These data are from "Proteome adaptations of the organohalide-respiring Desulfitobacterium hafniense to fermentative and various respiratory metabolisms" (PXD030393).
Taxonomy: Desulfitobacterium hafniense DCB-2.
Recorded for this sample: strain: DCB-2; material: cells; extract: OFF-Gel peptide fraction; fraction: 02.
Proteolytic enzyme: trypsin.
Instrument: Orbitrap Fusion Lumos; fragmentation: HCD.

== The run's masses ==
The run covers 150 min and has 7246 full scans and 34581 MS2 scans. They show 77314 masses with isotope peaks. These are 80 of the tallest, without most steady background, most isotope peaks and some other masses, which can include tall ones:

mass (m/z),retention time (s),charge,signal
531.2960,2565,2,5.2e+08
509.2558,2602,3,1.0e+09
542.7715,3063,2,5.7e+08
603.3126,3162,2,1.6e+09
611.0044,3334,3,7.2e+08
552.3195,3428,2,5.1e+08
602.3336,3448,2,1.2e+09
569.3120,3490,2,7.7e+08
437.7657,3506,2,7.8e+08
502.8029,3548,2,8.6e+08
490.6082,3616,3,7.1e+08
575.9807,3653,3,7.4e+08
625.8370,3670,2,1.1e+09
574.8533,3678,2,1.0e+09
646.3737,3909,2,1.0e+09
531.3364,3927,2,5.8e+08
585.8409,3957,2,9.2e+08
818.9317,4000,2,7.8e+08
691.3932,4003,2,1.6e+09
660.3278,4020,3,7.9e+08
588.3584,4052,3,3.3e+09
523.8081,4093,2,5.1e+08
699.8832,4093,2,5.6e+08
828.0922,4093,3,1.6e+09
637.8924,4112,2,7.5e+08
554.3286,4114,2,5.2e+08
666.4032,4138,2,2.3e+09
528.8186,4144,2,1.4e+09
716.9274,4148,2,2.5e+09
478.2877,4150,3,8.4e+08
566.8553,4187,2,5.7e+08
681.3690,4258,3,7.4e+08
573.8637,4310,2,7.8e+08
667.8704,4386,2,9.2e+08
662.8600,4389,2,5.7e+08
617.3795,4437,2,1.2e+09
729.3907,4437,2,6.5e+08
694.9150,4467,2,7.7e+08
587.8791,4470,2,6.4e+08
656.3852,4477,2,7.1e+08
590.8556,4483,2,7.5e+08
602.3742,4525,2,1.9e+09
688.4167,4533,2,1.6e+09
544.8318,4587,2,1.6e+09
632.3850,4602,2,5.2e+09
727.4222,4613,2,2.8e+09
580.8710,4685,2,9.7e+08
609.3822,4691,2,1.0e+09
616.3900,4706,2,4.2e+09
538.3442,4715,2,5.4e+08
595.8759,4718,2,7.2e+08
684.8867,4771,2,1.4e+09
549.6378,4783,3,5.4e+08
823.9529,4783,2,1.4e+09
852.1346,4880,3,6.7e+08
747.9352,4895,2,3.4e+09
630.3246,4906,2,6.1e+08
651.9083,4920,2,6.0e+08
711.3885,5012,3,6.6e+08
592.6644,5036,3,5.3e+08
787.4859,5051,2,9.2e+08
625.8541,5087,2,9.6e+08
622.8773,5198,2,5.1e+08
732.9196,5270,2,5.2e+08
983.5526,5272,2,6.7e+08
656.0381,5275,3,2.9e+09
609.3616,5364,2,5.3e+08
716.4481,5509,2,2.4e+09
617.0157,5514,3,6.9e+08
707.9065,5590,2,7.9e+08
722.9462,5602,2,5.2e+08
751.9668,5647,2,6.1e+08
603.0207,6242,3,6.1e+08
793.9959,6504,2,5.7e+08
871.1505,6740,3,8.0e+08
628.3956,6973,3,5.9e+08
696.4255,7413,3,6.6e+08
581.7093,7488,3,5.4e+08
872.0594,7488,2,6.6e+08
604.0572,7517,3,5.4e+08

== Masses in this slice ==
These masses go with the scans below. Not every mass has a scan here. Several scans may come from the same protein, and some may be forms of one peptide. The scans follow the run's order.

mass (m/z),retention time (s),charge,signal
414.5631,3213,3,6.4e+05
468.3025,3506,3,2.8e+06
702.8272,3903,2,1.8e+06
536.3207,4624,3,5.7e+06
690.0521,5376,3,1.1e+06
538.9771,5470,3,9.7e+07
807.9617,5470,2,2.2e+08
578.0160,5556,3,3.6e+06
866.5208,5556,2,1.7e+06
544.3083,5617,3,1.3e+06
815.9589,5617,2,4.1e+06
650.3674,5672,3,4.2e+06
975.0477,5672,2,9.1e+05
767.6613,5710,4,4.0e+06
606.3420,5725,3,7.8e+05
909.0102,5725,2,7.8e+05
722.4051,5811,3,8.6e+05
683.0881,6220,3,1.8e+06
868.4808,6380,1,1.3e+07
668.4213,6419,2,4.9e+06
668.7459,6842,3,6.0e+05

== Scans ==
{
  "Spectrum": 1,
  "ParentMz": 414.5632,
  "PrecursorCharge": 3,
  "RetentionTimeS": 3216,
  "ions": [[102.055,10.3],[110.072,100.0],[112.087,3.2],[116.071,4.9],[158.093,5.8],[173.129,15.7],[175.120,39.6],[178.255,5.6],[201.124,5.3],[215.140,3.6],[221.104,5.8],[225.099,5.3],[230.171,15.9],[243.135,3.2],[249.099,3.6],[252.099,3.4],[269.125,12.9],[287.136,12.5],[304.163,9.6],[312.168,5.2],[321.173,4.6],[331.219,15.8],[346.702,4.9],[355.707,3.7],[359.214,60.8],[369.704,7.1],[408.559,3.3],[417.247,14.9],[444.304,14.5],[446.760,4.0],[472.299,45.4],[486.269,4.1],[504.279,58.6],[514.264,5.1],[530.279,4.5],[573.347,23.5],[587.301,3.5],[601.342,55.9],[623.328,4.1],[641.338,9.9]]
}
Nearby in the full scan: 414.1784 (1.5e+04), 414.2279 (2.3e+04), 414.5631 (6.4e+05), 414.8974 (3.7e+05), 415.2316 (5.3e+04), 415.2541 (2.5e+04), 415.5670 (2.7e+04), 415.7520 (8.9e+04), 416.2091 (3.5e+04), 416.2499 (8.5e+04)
What each peak is:
175.120 y(1)
304.163 y(2)
417.247 y(3)
504.279 y(4)
641.338 y(5)
321.173 y(5)^2
359.214 b(1)
472.299 b(2)
601.342 b(3)
369.704 b(4)^2
158.093 y(1)-NH3
287.136 y(2)-NH3
486.269 y(4)-H2O
623.328 y(5)-H2O
312.168 y(5)-H2O^2
331.219 a(1)
444.304 a(2)
573.347 a(3)
408.559 precursor-H2O^3
173.129 internal SI-CO
201.124 internal SI
215.140 internal LE-CO
225.099 internal HS
243.135 internal LE
102.055 imm(E)
110.072 imm(H)
112.087 imm(R-NH3)
230.171 whole tag
Plausible peptides:
- (tmt)-ELEHSIER, probability 0.99
From: Sigma54 specific transcriptional regulator, Fis family (Dhaf_0233, B8G0N2)

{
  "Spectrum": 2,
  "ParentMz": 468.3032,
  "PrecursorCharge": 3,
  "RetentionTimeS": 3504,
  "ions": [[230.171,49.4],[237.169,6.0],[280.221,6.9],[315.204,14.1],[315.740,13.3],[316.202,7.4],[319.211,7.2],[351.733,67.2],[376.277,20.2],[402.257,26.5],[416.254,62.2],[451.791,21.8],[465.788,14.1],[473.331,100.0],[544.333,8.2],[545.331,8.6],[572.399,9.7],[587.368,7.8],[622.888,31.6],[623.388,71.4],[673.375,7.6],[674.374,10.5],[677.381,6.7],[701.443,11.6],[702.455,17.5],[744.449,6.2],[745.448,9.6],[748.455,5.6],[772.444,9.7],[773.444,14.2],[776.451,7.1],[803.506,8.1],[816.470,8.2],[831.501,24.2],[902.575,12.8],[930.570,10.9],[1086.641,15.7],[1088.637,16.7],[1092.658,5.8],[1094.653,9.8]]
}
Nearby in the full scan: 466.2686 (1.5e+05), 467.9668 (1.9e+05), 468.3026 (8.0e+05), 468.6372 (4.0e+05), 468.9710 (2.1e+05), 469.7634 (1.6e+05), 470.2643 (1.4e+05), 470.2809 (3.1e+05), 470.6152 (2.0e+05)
What each peak is:
376.277 y(1)
473.331 y(2)
237.169 y(2)^2
572.399 y(3)
831.501 b(5)
930.570 b(6)
803.506 a(5)
902.575 a(6)
230.171 whole tag
Plausible peptides:
- (tmt)-IQNFVVPK(tmt), probability 0.75
- anything else, probability 0.25
From: 4Fe-4S ferredoxin-type domain-containing protein (Dhaf_0829, B8FX06), if the peptide is right

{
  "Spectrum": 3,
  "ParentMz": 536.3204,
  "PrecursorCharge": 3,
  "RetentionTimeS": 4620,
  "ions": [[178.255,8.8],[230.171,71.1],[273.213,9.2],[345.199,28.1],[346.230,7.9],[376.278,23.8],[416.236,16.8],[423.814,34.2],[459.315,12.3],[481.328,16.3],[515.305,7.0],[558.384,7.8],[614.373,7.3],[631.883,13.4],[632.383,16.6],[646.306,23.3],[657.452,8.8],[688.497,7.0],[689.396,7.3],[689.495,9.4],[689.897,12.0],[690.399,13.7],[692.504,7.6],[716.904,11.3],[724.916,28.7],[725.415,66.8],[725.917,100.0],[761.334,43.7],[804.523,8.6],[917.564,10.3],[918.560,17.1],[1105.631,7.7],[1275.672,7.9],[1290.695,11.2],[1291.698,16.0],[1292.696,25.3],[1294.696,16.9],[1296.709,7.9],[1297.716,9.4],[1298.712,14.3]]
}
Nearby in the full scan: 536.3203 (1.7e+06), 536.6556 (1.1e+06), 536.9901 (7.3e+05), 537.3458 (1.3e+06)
What each peak is:
376.278 y(1)
423.814 y(3)^2
481.328 y(4)^2
631.883 y(6)^2
345.199 b(1)
646.306 b(3)
761.334 b(4)
230.171 whole tag
632.383 y(6)^2+i
Plausible peptides:
- (tmt)-DWDDIK(tmt)K(tmt), probability 0.98
From: Transcriptional regulator, XRE family (Dhaf_1442, B8FNX1)

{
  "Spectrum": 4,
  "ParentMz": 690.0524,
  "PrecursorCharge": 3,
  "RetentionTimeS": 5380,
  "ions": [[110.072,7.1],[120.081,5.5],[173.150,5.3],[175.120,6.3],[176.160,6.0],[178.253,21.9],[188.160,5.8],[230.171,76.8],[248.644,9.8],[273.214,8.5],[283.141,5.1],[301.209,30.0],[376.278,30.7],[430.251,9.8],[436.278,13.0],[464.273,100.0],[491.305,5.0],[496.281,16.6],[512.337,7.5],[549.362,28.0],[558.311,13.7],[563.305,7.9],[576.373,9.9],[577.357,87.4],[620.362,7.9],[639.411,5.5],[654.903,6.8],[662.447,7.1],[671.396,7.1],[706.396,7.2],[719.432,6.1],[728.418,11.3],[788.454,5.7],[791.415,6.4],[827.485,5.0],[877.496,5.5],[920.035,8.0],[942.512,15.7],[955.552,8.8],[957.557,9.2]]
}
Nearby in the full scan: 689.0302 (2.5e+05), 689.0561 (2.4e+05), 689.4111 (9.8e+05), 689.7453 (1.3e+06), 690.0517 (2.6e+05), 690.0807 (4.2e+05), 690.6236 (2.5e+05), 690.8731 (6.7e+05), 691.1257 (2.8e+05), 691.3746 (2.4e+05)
What each peak is:
376.278 y(1)
491.305 y(2)
706.396 y(4)
496.281 y(7)^2
620.362 b(3)
719.432 b(4)
877.496 b(6)
788.454 b(5)-H2O
230.171 whole tag
Plausible peptides:
- (tmt)-YLNVSAEAATINTDK(tmt), probability 0.90
From: Transposase IS1634 family protein (Dhaf_1448, B8FNX6)

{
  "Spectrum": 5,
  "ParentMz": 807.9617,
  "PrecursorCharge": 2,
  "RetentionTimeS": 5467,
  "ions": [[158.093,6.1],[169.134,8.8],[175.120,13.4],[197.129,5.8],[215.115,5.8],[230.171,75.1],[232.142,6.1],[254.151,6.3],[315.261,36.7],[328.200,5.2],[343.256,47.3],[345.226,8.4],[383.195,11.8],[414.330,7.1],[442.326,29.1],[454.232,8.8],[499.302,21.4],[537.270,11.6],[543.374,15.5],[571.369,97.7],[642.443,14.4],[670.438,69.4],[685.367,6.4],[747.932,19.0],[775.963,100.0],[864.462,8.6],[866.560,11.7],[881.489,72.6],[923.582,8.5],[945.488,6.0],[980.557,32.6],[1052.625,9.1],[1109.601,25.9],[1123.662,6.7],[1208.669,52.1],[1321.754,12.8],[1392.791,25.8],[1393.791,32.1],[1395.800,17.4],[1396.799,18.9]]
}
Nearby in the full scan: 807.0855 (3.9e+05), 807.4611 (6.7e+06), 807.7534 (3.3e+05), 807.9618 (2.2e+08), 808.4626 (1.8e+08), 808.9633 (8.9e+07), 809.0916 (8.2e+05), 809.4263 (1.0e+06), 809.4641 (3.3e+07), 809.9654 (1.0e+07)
What each peak is:
175.120 y(1)
232.142 y(2)
345.226 y(3)
945.488 y(9)
343.256 b(1)
442.326 b(2)
571.369 b(3)
670.438 b(4)
866.560 b(6)
923.582 b(7)
1052.625 b(8)
1123.662 b(9)
158.093 y(1)-NH3
215.115 y(2)-NH3
328.200 y(3)-NH3
499.302 y(5)-CH4SO
685.367 y(7)-CH4SO
881.489 y(9)-CH4SO
980.557 y(10)-CH4SO
1109.601 y(11)-CH4SO
1208.669 y(12)-CH4SO
315.261 a(1)
414.330 a(2)
543.374 a(3)
642.443 a(4)
775.963 precursor-CH4SO^2
254.151 internal PVG
383.195 internal PVGE
454.232 internal PVGEA
230.171 whole tag
Plausible peptides:
- (tmt)-IVEVPVGEAM(ox)IGR, probability 0.99
From: ATP synthase subunit alpha (atpA, B8FZ36)

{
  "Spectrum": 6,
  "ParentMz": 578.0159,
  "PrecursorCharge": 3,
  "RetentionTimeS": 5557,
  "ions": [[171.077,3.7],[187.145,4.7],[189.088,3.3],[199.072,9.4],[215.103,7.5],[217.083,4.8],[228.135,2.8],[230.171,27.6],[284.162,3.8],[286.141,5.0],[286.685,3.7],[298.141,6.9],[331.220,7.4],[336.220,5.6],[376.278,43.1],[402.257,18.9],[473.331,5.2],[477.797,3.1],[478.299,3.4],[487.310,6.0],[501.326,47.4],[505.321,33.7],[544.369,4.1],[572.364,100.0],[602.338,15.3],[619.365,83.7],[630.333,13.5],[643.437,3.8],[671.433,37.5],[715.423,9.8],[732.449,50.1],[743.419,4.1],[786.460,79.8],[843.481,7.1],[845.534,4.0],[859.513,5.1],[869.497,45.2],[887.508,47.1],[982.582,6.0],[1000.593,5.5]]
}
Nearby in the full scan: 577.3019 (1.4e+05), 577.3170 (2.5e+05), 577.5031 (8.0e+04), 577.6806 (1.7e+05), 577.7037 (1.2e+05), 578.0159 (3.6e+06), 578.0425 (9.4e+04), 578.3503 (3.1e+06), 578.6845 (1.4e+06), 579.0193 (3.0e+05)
What each peak is:
376.278 y(1)
505.321 y(2)
619.365 y(3)
732.449 y(4)
845.534 y(5)
331.220 b(1)
402.257 b(2)
501.326 b(3)
572.364 b(4)
671.433 b(5)
786.460 b(6)
887.508 b(7)
1000.593 b(8)
487.310 y(2)-H2O
602.338 y(3)-NH3
715.423 y(4)-NH3
869.497 b(7)-H2O
982.582 b(8)-H2O
473.331 a(3)
544.369 a(4)
643.437 a(5)
859.513 a(7)
189.088 internal DT-CO
199.072 internal DT-H2O
215.103 internal VD
217.083 internal DT
228.135 internal IN
286.141 internal AVD
230.171 whole tag
Plausible peptides:
- (tmt)-TAVAVDTIINQ(deam)K(tmt), probability 0.99
From: ATP synthase subunit alpha (atpA, B8FZ36)

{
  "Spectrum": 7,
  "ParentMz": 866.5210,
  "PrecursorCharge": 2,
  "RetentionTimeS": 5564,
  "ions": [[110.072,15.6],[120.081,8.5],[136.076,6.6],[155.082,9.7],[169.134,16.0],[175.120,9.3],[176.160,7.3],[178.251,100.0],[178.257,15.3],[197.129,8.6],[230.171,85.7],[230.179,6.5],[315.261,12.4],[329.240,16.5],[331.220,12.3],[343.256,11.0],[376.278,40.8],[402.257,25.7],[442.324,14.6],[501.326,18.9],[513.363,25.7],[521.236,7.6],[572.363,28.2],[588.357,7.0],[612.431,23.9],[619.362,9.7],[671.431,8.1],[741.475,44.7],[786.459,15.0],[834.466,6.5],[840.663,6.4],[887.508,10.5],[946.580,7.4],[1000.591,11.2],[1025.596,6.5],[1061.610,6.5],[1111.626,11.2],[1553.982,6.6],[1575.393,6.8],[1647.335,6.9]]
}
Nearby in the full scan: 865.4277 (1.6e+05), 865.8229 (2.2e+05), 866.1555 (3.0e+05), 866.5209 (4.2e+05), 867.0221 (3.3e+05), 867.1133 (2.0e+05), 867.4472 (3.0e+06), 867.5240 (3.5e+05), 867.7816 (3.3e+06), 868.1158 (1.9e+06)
The same neutral mass as scan 6, at another charge and at about the same time. Recurring here: that scan's b(3), b(4), b(5), b(6), b(7), b(8), y(1) and y(3).
What each peak is:
376.278 y(1)
619.362 y(3)
946.580 y(6)
1061.610 y(7)
331.220 b(1)
402.257 b(2)
501.326 b(3)
572.363 b(4)
671.431 b(5)
786.459 b(6)
887.508 b(7)
1000.591 b(8)
230.171 whole tag
Plausible peptides:
- (tmt)-TAVAVDTIINQ(deam)K(tmt), probability 0.95
- (tmt)-TAVAVDTIIN(deam)QK(tmt), probability 0.05
Localization is not certain.
From: ATP synthase subunit alpha (atpA, B8FZ36)

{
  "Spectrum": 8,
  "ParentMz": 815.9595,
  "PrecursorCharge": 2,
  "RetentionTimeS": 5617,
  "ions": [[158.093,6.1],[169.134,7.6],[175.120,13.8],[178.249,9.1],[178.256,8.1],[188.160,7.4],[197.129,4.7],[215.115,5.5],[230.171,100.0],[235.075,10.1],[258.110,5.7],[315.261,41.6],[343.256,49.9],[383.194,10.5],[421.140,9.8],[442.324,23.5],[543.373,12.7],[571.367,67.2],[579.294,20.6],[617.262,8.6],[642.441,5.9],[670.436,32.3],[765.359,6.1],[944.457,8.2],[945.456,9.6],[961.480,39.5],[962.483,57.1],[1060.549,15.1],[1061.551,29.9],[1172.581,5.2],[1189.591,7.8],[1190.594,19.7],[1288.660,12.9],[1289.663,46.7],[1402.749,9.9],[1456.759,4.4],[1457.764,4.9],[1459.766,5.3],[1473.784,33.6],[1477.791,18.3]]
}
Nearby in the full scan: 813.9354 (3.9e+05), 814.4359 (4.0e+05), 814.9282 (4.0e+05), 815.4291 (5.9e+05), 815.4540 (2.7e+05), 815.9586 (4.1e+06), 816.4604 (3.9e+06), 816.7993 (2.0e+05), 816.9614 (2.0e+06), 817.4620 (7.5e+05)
Compared with scan 5, the neutral mass is about 16.00 Da heavier. The peaks in common include scan 5's b(1), b(2), b(3), b(4) and y(1). Shifted by that mass: scan 5's y(9) to 961.480.
What each peak is:
175.120 y(1)
579.294 y(5)
765.359 y(7)
961.480 y(9)
1060.549 y(10)
1189.591 y(11)
1288.660 y(12)
343.256 b(1)
442.324 b(2)
571.367 b(3)
670.436 b(4)
158.093 y(1)-NH3
215.115 y(2)-NH3
944.457 y(9)-NH3
315.261 a(1)
543.373 a(3)
642.441 a(4)
169.134 internal VP-CO
197.129 internal VP
235.075 internal AM(diox)
258.110 internal GEA
383.194 internal PVGE
421.140 internal GEAM(diox)
617.262 internal PVGEAM(diox)
230.171 whole tag
945.456 y(9)-NH3+i
Plausible peptides:
- (tmt)-IVEVPVGEAM(diox)IGR, probability 0.85
- anything else, probability 0.15
From: ATP synthase subunit alpha (atpA, B8FZ36)

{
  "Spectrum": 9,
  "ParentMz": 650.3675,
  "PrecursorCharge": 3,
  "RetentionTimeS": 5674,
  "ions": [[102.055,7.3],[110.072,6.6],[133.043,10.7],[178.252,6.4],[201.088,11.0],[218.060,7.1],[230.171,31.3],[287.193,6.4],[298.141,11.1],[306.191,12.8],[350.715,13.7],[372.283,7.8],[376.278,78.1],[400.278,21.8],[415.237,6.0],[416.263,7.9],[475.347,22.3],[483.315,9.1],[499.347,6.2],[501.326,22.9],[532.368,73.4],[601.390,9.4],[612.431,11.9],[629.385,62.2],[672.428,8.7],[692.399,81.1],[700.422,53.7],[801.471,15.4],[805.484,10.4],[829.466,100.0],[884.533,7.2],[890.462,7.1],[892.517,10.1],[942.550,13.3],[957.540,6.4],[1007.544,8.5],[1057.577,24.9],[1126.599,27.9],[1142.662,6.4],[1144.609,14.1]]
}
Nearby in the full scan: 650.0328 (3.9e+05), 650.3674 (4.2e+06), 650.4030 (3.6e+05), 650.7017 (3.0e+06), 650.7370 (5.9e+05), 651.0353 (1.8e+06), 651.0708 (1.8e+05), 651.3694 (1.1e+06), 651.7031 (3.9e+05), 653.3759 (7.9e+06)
What each peak is:
376.278 y(1)
475.347 y(2)
532.368 y(3)
692.399 y(4)
805.484 y(5)
892.517 y(6)
1007.544 y(7)
287.193 b(1)
400.278 b(2)
501.326 b(3)
629.385 b(4)
700.422 b(5)
829.466 b(6)
942.550 b(7)
1057.577 b(8)
1144.609 b(9)
483.315 b(3)-H2O
1126.599 b(9)-H2O
372.283 a(2)
601.390 a(4)
672.428 a(5)
801.471 a(6)
201.088 internal AE
218.060 internal C(cam)G
102.055 imm(E)
133.043 imm(C(cam))
230.171 whole tag
Plausible peptides:
- (tmt)-GITQAELDSLC(cam)GVK(tmt), probability 0.99
From: Transcriptional regulator, XRE family (Dhaf_1442, B8FNX1)

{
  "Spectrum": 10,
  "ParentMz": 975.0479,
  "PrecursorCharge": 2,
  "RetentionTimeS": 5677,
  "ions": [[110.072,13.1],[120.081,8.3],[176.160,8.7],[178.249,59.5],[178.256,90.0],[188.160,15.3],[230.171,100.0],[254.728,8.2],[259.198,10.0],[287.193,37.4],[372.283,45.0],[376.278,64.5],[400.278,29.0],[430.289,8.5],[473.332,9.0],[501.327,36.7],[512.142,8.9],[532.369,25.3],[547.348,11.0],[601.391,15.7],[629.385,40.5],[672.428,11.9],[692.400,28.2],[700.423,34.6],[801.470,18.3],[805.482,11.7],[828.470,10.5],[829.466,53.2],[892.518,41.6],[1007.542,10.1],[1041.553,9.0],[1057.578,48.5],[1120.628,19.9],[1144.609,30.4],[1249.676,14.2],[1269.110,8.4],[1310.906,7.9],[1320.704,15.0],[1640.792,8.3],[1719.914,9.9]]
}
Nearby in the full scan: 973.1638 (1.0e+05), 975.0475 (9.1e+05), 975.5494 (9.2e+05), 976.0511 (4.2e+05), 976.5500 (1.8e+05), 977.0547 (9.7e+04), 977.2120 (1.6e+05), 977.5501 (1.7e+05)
The same neutral mass as scan 9, in a different charge state and at about the same time. Shared peaks include that scan's b(8), b(9), y(1), y(3), y(4), y(5), y(6) and y(7).
What each peak is:
376.278 y(1)
532.369 y(3)
692.400 y(4)
805.482 y(5)
892.518 y(6)
1007.542 y(7)
1120.628 y(8)
1249.676 y(9)
1320.704 y(10)
287.193 b(1)
400.278 b(2)
501.327 b(3)
629.385 b(4)
700.423 b(5)
829.466 b(6)
1057.578 b(8)
1144.609 b(9)
259.198 a(1)
372.283 a(2)
473.332 a(3)
601.391 a(4)
672.428 a(5)
801.470 a(6)
230.171 whole tag
Plausible peptides:
- (tmt)-GITQAELDSLC(cam)GVK(tmt), probability 0.99
From: Transcriptional regulator, XRE family (Dhaf_1442, B8FNX1)

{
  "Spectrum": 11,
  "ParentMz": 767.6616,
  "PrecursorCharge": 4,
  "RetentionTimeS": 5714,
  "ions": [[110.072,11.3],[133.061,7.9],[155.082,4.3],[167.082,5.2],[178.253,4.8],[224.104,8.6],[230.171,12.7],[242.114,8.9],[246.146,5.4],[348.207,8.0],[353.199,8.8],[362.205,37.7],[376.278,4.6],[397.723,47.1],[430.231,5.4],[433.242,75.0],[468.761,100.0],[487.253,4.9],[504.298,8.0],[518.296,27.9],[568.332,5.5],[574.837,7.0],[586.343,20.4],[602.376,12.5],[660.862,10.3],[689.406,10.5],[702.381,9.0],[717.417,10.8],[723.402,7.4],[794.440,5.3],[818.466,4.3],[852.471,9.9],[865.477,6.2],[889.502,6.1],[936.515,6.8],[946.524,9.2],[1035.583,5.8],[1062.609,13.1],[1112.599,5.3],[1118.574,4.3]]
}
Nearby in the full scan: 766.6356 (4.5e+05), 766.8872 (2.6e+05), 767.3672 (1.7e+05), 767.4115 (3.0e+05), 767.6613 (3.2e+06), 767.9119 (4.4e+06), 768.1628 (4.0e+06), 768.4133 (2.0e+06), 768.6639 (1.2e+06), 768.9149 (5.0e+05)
What each peak is: -
Plausible peptides: unidentified

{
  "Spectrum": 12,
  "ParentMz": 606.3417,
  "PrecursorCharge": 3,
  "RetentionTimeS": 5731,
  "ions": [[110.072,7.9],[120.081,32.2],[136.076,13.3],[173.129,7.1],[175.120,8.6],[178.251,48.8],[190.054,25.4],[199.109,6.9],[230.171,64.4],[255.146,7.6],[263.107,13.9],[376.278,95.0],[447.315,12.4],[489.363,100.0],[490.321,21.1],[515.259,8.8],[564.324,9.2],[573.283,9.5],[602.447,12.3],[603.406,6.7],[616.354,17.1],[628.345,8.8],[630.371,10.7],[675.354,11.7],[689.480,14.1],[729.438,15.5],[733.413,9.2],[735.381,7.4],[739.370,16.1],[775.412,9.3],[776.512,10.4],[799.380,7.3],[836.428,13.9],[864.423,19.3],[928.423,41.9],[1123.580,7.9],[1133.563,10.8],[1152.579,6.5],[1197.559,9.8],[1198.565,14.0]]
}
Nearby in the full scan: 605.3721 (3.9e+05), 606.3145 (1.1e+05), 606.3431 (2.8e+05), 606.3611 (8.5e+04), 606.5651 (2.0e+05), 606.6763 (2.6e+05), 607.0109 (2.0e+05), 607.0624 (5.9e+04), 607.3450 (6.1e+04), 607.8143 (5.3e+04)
What each peak is:
376.278 y(1)
489.363 y(2)
602.447 y(3)
689.480 y(4)
776.512 y(5)
190.054 b(1)
573.283 b(4)
799.380 b(6)
928.423 b(7)
735.381 b(6)-CH4SO
864.423 b(7)-CH4SO
1197.559 b(10)-H2O
230.171 whole tag
1198.565 b(10)-H2O+i
Plausible peptides:
- (ac)-M(ox)NLRPEEISSIIK(tmt), probability 0.99
From: ATP synthase subunit alpha (atpA, B8FZ36)

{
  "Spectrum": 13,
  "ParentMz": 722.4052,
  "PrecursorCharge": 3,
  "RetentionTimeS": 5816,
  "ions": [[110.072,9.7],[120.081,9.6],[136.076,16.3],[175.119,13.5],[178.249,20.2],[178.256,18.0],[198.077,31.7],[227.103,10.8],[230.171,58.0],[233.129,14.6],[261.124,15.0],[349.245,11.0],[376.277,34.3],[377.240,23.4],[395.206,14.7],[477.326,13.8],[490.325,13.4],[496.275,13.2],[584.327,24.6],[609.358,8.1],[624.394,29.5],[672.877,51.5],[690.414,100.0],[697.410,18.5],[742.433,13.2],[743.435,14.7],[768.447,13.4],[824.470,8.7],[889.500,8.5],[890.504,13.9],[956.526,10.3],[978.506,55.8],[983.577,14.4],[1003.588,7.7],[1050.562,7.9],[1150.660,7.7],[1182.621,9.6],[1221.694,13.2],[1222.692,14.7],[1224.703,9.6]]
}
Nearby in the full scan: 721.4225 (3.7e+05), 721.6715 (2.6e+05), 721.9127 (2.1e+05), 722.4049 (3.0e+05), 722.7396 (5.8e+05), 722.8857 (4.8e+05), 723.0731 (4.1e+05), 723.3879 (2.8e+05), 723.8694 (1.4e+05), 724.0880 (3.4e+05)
What each peak is:
376.277 y(1)
477.326 y(2)
624.394 y(3)
983.577 y(6)
584.327 b(4)
697.410 b(5)
768.447 b(6)
956.526 b(8)
1182.621 b(10)
120.081 imm(F)
136.076 imm(Y)
230.171 whole tag
Plausible peptides:
- (tmt)-AGPELATSPEPYVFTK(tmt), probability 0.99
From: Transposase IS1634 family protein (Dhaf_1448, B8FNX6)

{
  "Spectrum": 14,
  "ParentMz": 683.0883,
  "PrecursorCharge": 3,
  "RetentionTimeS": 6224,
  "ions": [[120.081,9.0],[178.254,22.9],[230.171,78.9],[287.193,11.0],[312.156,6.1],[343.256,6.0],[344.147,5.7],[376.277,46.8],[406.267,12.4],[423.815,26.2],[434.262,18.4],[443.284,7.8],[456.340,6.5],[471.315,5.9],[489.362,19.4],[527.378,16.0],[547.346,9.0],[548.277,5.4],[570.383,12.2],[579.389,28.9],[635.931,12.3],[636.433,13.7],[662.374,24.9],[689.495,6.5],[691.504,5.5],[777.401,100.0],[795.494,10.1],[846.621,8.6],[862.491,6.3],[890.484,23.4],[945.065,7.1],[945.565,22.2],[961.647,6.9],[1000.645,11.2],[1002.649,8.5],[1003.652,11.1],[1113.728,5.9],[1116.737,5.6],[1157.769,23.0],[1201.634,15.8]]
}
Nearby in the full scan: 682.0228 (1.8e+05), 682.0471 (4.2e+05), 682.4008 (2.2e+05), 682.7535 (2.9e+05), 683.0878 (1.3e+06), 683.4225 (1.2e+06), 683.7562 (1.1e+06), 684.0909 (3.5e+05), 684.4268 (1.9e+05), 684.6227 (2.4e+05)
What each peak is:
376.277 y(1)
489.362 y(2)
846.621 y(3)
423.815 y(3)^2
961.647 y(4)
1157.769 y(6)
579.389 y(6)^2
635.931 y(7)^2
287.193 b(1)
434.262 b(2)
547.346 b(3)
662.374 b(4)
777.401 b(5)
890.484 b(6)
1201.634 b(9)
570.383 y(6)-H2O^2
406.267 a(2)
862.491 a(6)
312.156 internal PVD
344.147 internal LDD
120.081 imm(F)
230.171 whole tag
636.433 y(7)^2+i
Plausible peptides:
- (tmt)-GFLDDIPVDK(tmt)IK(tmt), probability 0.99
From: ATP synthase subunit alpha (atpA, B8FZ36)

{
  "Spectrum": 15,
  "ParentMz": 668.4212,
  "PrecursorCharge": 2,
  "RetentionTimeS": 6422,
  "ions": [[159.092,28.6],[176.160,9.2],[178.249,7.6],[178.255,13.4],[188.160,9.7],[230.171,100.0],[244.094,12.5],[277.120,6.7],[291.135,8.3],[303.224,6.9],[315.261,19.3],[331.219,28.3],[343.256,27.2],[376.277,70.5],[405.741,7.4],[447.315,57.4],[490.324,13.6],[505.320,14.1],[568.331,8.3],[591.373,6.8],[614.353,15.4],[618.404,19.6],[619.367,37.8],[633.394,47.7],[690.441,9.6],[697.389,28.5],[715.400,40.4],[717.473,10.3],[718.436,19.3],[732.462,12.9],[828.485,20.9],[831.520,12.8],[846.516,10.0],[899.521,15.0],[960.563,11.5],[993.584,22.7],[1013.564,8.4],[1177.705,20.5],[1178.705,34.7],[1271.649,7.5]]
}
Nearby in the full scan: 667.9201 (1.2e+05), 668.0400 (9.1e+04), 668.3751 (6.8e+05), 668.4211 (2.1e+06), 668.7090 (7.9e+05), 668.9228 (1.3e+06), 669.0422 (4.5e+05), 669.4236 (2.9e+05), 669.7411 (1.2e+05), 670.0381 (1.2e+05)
What each peak is: -
Plausible peptides: unknown

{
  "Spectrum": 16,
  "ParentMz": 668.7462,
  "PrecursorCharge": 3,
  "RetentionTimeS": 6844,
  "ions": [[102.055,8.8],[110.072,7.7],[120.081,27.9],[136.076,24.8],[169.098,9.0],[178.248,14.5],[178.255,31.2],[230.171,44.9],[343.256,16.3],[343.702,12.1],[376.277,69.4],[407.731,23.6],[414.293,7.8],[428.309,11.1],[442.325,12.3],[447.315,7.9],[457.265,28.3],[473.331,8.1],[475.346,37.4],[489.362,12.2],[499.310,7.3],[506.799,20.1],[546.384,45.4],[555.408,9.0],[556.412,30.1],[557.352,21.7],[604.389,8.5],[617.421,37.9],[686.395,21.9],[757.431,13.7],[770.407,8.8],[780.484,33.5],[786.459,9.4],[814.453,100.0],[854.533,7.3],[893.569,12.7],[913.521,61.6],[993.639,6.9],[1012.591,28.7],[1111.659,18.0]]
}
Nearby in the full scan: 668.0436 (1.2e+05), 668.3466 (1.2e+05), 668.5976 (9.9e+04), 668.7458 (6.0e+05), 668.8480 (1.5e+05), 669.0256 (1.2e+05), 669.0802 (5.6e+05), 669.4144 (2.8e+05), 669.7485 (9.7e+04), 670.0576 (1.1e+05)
What each peak is:
376.277 y(1)
475.346 y(2)
546.384 y(3)
617.421 y(4)
780.484 y(5)
893.569 y(6)
428.309 b(2)
557.352 b(3)
686.395 b(4)
814.453 b(5)
913.521 b(6)
1012.591 b(7)
1111.659 b(8)
786.459 a(5)
102.055 imm(E)
136.076 imm(Y)
230.171 whole tag
Plausible peptides:
- (tmt)-VVEEQVVVLYAAVK(tmt), probability 0.99
From: ATP synthase subunit alpha (atpA, B8FZ36)

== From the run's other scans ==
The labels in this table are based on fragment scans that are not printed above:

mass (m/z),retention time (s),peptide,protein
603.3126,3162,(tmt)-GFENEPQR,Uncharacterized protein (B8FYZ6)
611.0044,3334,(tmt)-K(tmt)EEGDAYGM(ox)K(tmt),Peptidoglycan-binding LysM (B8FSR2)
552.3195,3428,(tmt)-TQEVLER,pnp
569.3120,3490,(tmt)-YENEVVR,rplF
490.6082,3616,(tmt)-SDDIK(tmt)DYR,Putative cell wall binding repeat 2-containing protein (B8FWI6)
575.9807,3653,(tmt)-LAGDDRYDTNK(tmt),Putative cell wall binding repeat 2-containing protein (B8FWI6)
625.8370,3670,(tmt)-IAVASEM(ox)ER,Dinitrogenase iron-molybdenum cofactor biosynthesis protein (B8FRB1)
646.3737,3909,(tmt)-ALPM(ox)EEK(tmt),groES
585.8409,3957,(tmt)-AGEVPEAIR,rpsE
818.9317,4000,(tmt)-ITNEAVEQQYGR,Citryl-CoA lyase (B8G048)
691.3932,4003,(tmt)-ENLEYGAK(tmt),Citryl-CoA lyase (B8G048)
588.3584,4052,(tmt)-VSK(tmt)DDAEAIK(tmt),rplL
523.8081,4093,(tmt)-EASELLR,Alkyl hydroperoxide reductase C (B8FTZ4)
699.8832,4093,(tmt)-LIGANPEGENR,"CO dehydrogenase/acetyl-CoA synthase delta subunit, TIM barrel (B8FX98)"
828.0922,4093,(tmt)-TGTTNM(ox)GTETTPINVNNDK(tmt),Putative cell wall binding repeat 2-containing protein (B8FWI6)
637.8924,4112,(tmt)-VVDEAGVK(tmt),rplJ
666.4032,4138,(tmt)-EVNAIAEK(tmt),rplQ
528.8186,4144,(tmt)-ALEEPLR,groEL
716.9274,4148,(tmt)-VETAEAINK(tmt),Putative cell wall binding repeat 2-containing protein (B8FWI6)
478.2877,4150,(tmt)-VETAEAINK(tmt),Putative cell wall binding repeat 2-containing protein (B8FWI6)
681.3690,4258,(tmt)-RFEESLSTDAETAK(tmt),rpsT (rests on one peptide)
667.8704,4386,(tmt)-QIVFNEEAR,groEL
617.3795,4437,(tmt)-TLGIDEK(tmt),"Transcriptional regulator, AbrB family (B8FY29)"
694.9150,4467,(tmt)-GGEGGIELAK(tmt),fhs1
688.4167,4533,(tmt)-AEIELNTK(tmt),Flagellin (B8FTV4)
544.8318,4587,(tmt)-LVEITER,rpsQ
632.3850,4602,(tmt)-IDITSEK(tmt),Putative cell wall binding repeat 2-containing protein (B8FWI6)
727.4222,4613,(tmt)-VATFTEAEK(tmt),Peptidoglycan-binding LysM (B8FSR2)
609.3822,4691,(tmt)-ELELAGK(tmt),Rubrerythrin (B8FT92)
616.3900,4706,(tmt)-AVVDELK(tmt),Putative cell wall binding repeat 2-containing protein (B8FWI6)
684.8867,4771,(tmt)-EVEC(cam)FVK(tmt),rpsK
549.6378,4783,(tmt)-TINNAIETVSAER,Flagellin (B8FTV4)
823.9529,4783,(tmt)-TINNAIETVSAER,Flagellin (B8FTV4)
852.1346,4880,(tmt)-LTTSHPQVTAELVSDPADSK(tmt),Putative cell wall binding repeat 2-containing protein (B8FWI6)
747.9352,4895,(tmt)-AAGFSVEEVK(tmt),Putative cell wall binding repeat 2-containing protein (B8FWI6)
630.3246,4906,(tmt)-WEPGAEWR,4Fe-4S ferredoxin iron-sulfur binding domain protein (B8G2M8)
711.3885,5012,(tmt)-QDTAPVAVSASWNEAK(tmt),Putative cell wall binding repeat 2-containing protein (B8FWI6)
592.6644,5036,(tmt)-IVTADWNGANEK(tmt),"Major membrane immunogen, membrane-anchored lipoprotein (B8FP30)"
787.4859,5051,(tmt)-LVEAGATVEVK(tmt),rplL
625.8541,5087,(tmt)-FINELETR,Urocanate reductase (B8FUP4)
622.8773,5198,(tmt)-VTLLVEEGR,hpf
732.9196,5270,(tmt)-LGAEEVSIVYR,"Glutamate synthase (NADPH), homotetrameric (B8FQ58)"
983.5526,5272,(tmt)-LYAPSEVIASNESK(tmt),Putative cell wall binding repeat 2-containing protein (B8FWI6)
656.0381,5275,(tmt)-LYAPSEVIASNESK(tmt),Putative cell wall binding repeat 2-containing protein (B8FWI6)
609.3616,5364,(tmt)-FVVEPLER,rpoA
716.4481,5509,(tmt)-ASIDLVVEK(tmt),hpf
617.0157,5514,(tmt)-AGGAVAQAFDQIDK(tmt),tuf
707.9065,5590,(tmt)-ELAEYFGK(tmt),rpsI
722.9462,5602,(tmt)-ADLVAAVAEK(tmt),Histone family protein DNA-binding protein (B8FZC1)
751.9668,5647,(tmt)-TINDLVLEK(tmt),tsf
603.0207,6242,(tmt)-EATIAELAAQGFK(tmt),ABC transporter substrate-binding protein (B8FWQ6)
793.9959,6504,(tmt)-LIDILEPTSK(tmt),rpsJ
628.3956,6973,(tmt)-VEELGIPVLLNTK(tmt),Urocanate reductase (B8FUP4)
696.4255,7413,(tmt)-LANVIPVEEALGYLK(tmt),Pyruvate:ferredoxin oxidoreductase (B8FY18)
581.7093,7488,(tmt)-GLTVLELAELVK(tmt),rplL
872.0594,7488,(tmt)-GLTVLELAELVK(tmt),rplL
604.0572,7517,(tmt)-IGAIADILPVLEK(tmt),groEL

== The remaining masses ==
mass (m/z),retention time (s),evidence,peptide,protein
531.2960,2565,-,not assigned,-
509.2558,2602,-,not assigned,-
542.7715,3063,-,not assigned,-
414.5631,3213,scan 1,(tmt)-ELEHSIER,"Sigma54 specific transcriptional regulator, Fis family (B8G0N2)"
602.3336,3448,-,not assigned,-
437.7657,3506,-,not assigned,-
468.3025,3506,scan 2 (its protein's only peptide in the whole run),(tmt)-IQNFVVPK(tmt) (uncertain),"4Fe-4S ferredoxin-type domain-containing protein (B8FX06), if the peptide is right (rests on one peptide)"
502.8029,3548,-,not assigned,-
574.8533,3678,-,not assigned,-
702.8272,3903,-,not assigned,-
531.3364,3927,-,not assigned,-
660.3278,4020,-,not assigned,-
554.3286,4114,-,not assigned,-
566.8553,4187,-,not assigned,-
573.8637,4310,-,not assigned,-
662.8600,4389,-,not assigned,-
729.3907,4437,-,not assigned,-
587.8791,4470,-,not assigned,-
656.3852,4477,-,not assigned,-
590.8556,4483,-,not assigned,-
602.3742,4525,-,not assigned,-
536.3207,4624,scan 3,(tmt)-DWDDIK(tmt)K(tmt),"Transcriptional regulator, XRE family (B8FNX1)"
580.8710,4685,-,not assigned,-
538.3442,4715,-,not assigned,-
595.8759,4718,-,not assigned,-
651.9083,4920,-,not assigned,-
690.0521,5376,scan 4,(tmt)-YLNVSAEAATINTDK(tmt),Transposase IS1634 family protein (B8FNX6)
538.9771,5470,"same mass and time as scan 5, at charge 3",(tmt)-IVEVPVGEAM(ox)IGR,atpA
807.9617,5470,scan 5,(tmt)-IVEVPVGEAM(ox)IGR,atpA
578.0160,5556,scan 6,(tmt)-TAVAVDTIINQ(deam)K(tmt),atpA
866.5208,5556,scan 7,(tmt)-TAVAVDTIINQ(deam)K(tmt) (site uncertain),atpA
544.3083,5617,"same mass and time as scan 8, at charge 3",(tmt)-IVEVPVGEAM(diox)IGR,atpA
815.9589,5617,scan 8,(tmt)-IVEVPVGEAM(diox)IGR,atpA
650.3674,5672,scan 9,(tmt)-GITQAELDSLC(cam)GVK(tmt),"Transcriptional regulator, XRE family (B8FNX1)"
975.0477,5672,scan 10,(tmt)-GITQAELDSLC(cam)GVK(tmt),"Transcriptional regulator, XRE family (B8FNX1)"
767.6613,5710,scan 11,not assigned,-
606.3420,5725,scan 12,(ac)-M(ox)NLRPEEISSIIK(tmt),atpA
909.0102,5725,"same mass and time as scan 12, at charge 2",(ac)-M(ox)NLRPEEISSIIK(tmt),atpA
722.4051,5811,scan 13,(tmt)-AGPELATSPEPYVFTK(tmt),Transposase IS1634 family protein (B8FNX6)
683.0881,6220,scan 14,(tmt)-GFLDDIPVDK(tmt)IK(tmt),atpA
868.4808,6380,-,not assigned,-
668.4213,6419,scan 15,not assigned,-
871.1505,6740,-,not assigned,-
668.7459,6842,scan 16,(tmt)-VVEEQVVVLYAAVK(tmt),atpA

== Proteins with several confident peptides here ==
- Scans 3, 9 and 10: 2 peptides of Transcriptional regulator, XRE family (Dhaf_1442, B8FNX1). These scans cover residues 6-12 and 43-56 of its 103 residues.
- Scans 4 and 13: 2 peptides of Transposase IS1634 family protein (Dhaf_1448, B8FNX6). These scans cover residues 300-315 and 374-388 of its 532 residues.
- Scans 5, 6, 7, 8, 12, 14 and 16: 5 peptides of ATP synthase subunit alpha (atpA, B8FZ36). These scans cover residues 1-13, 94-106, 176-187 and 429-454 of its 502 residues.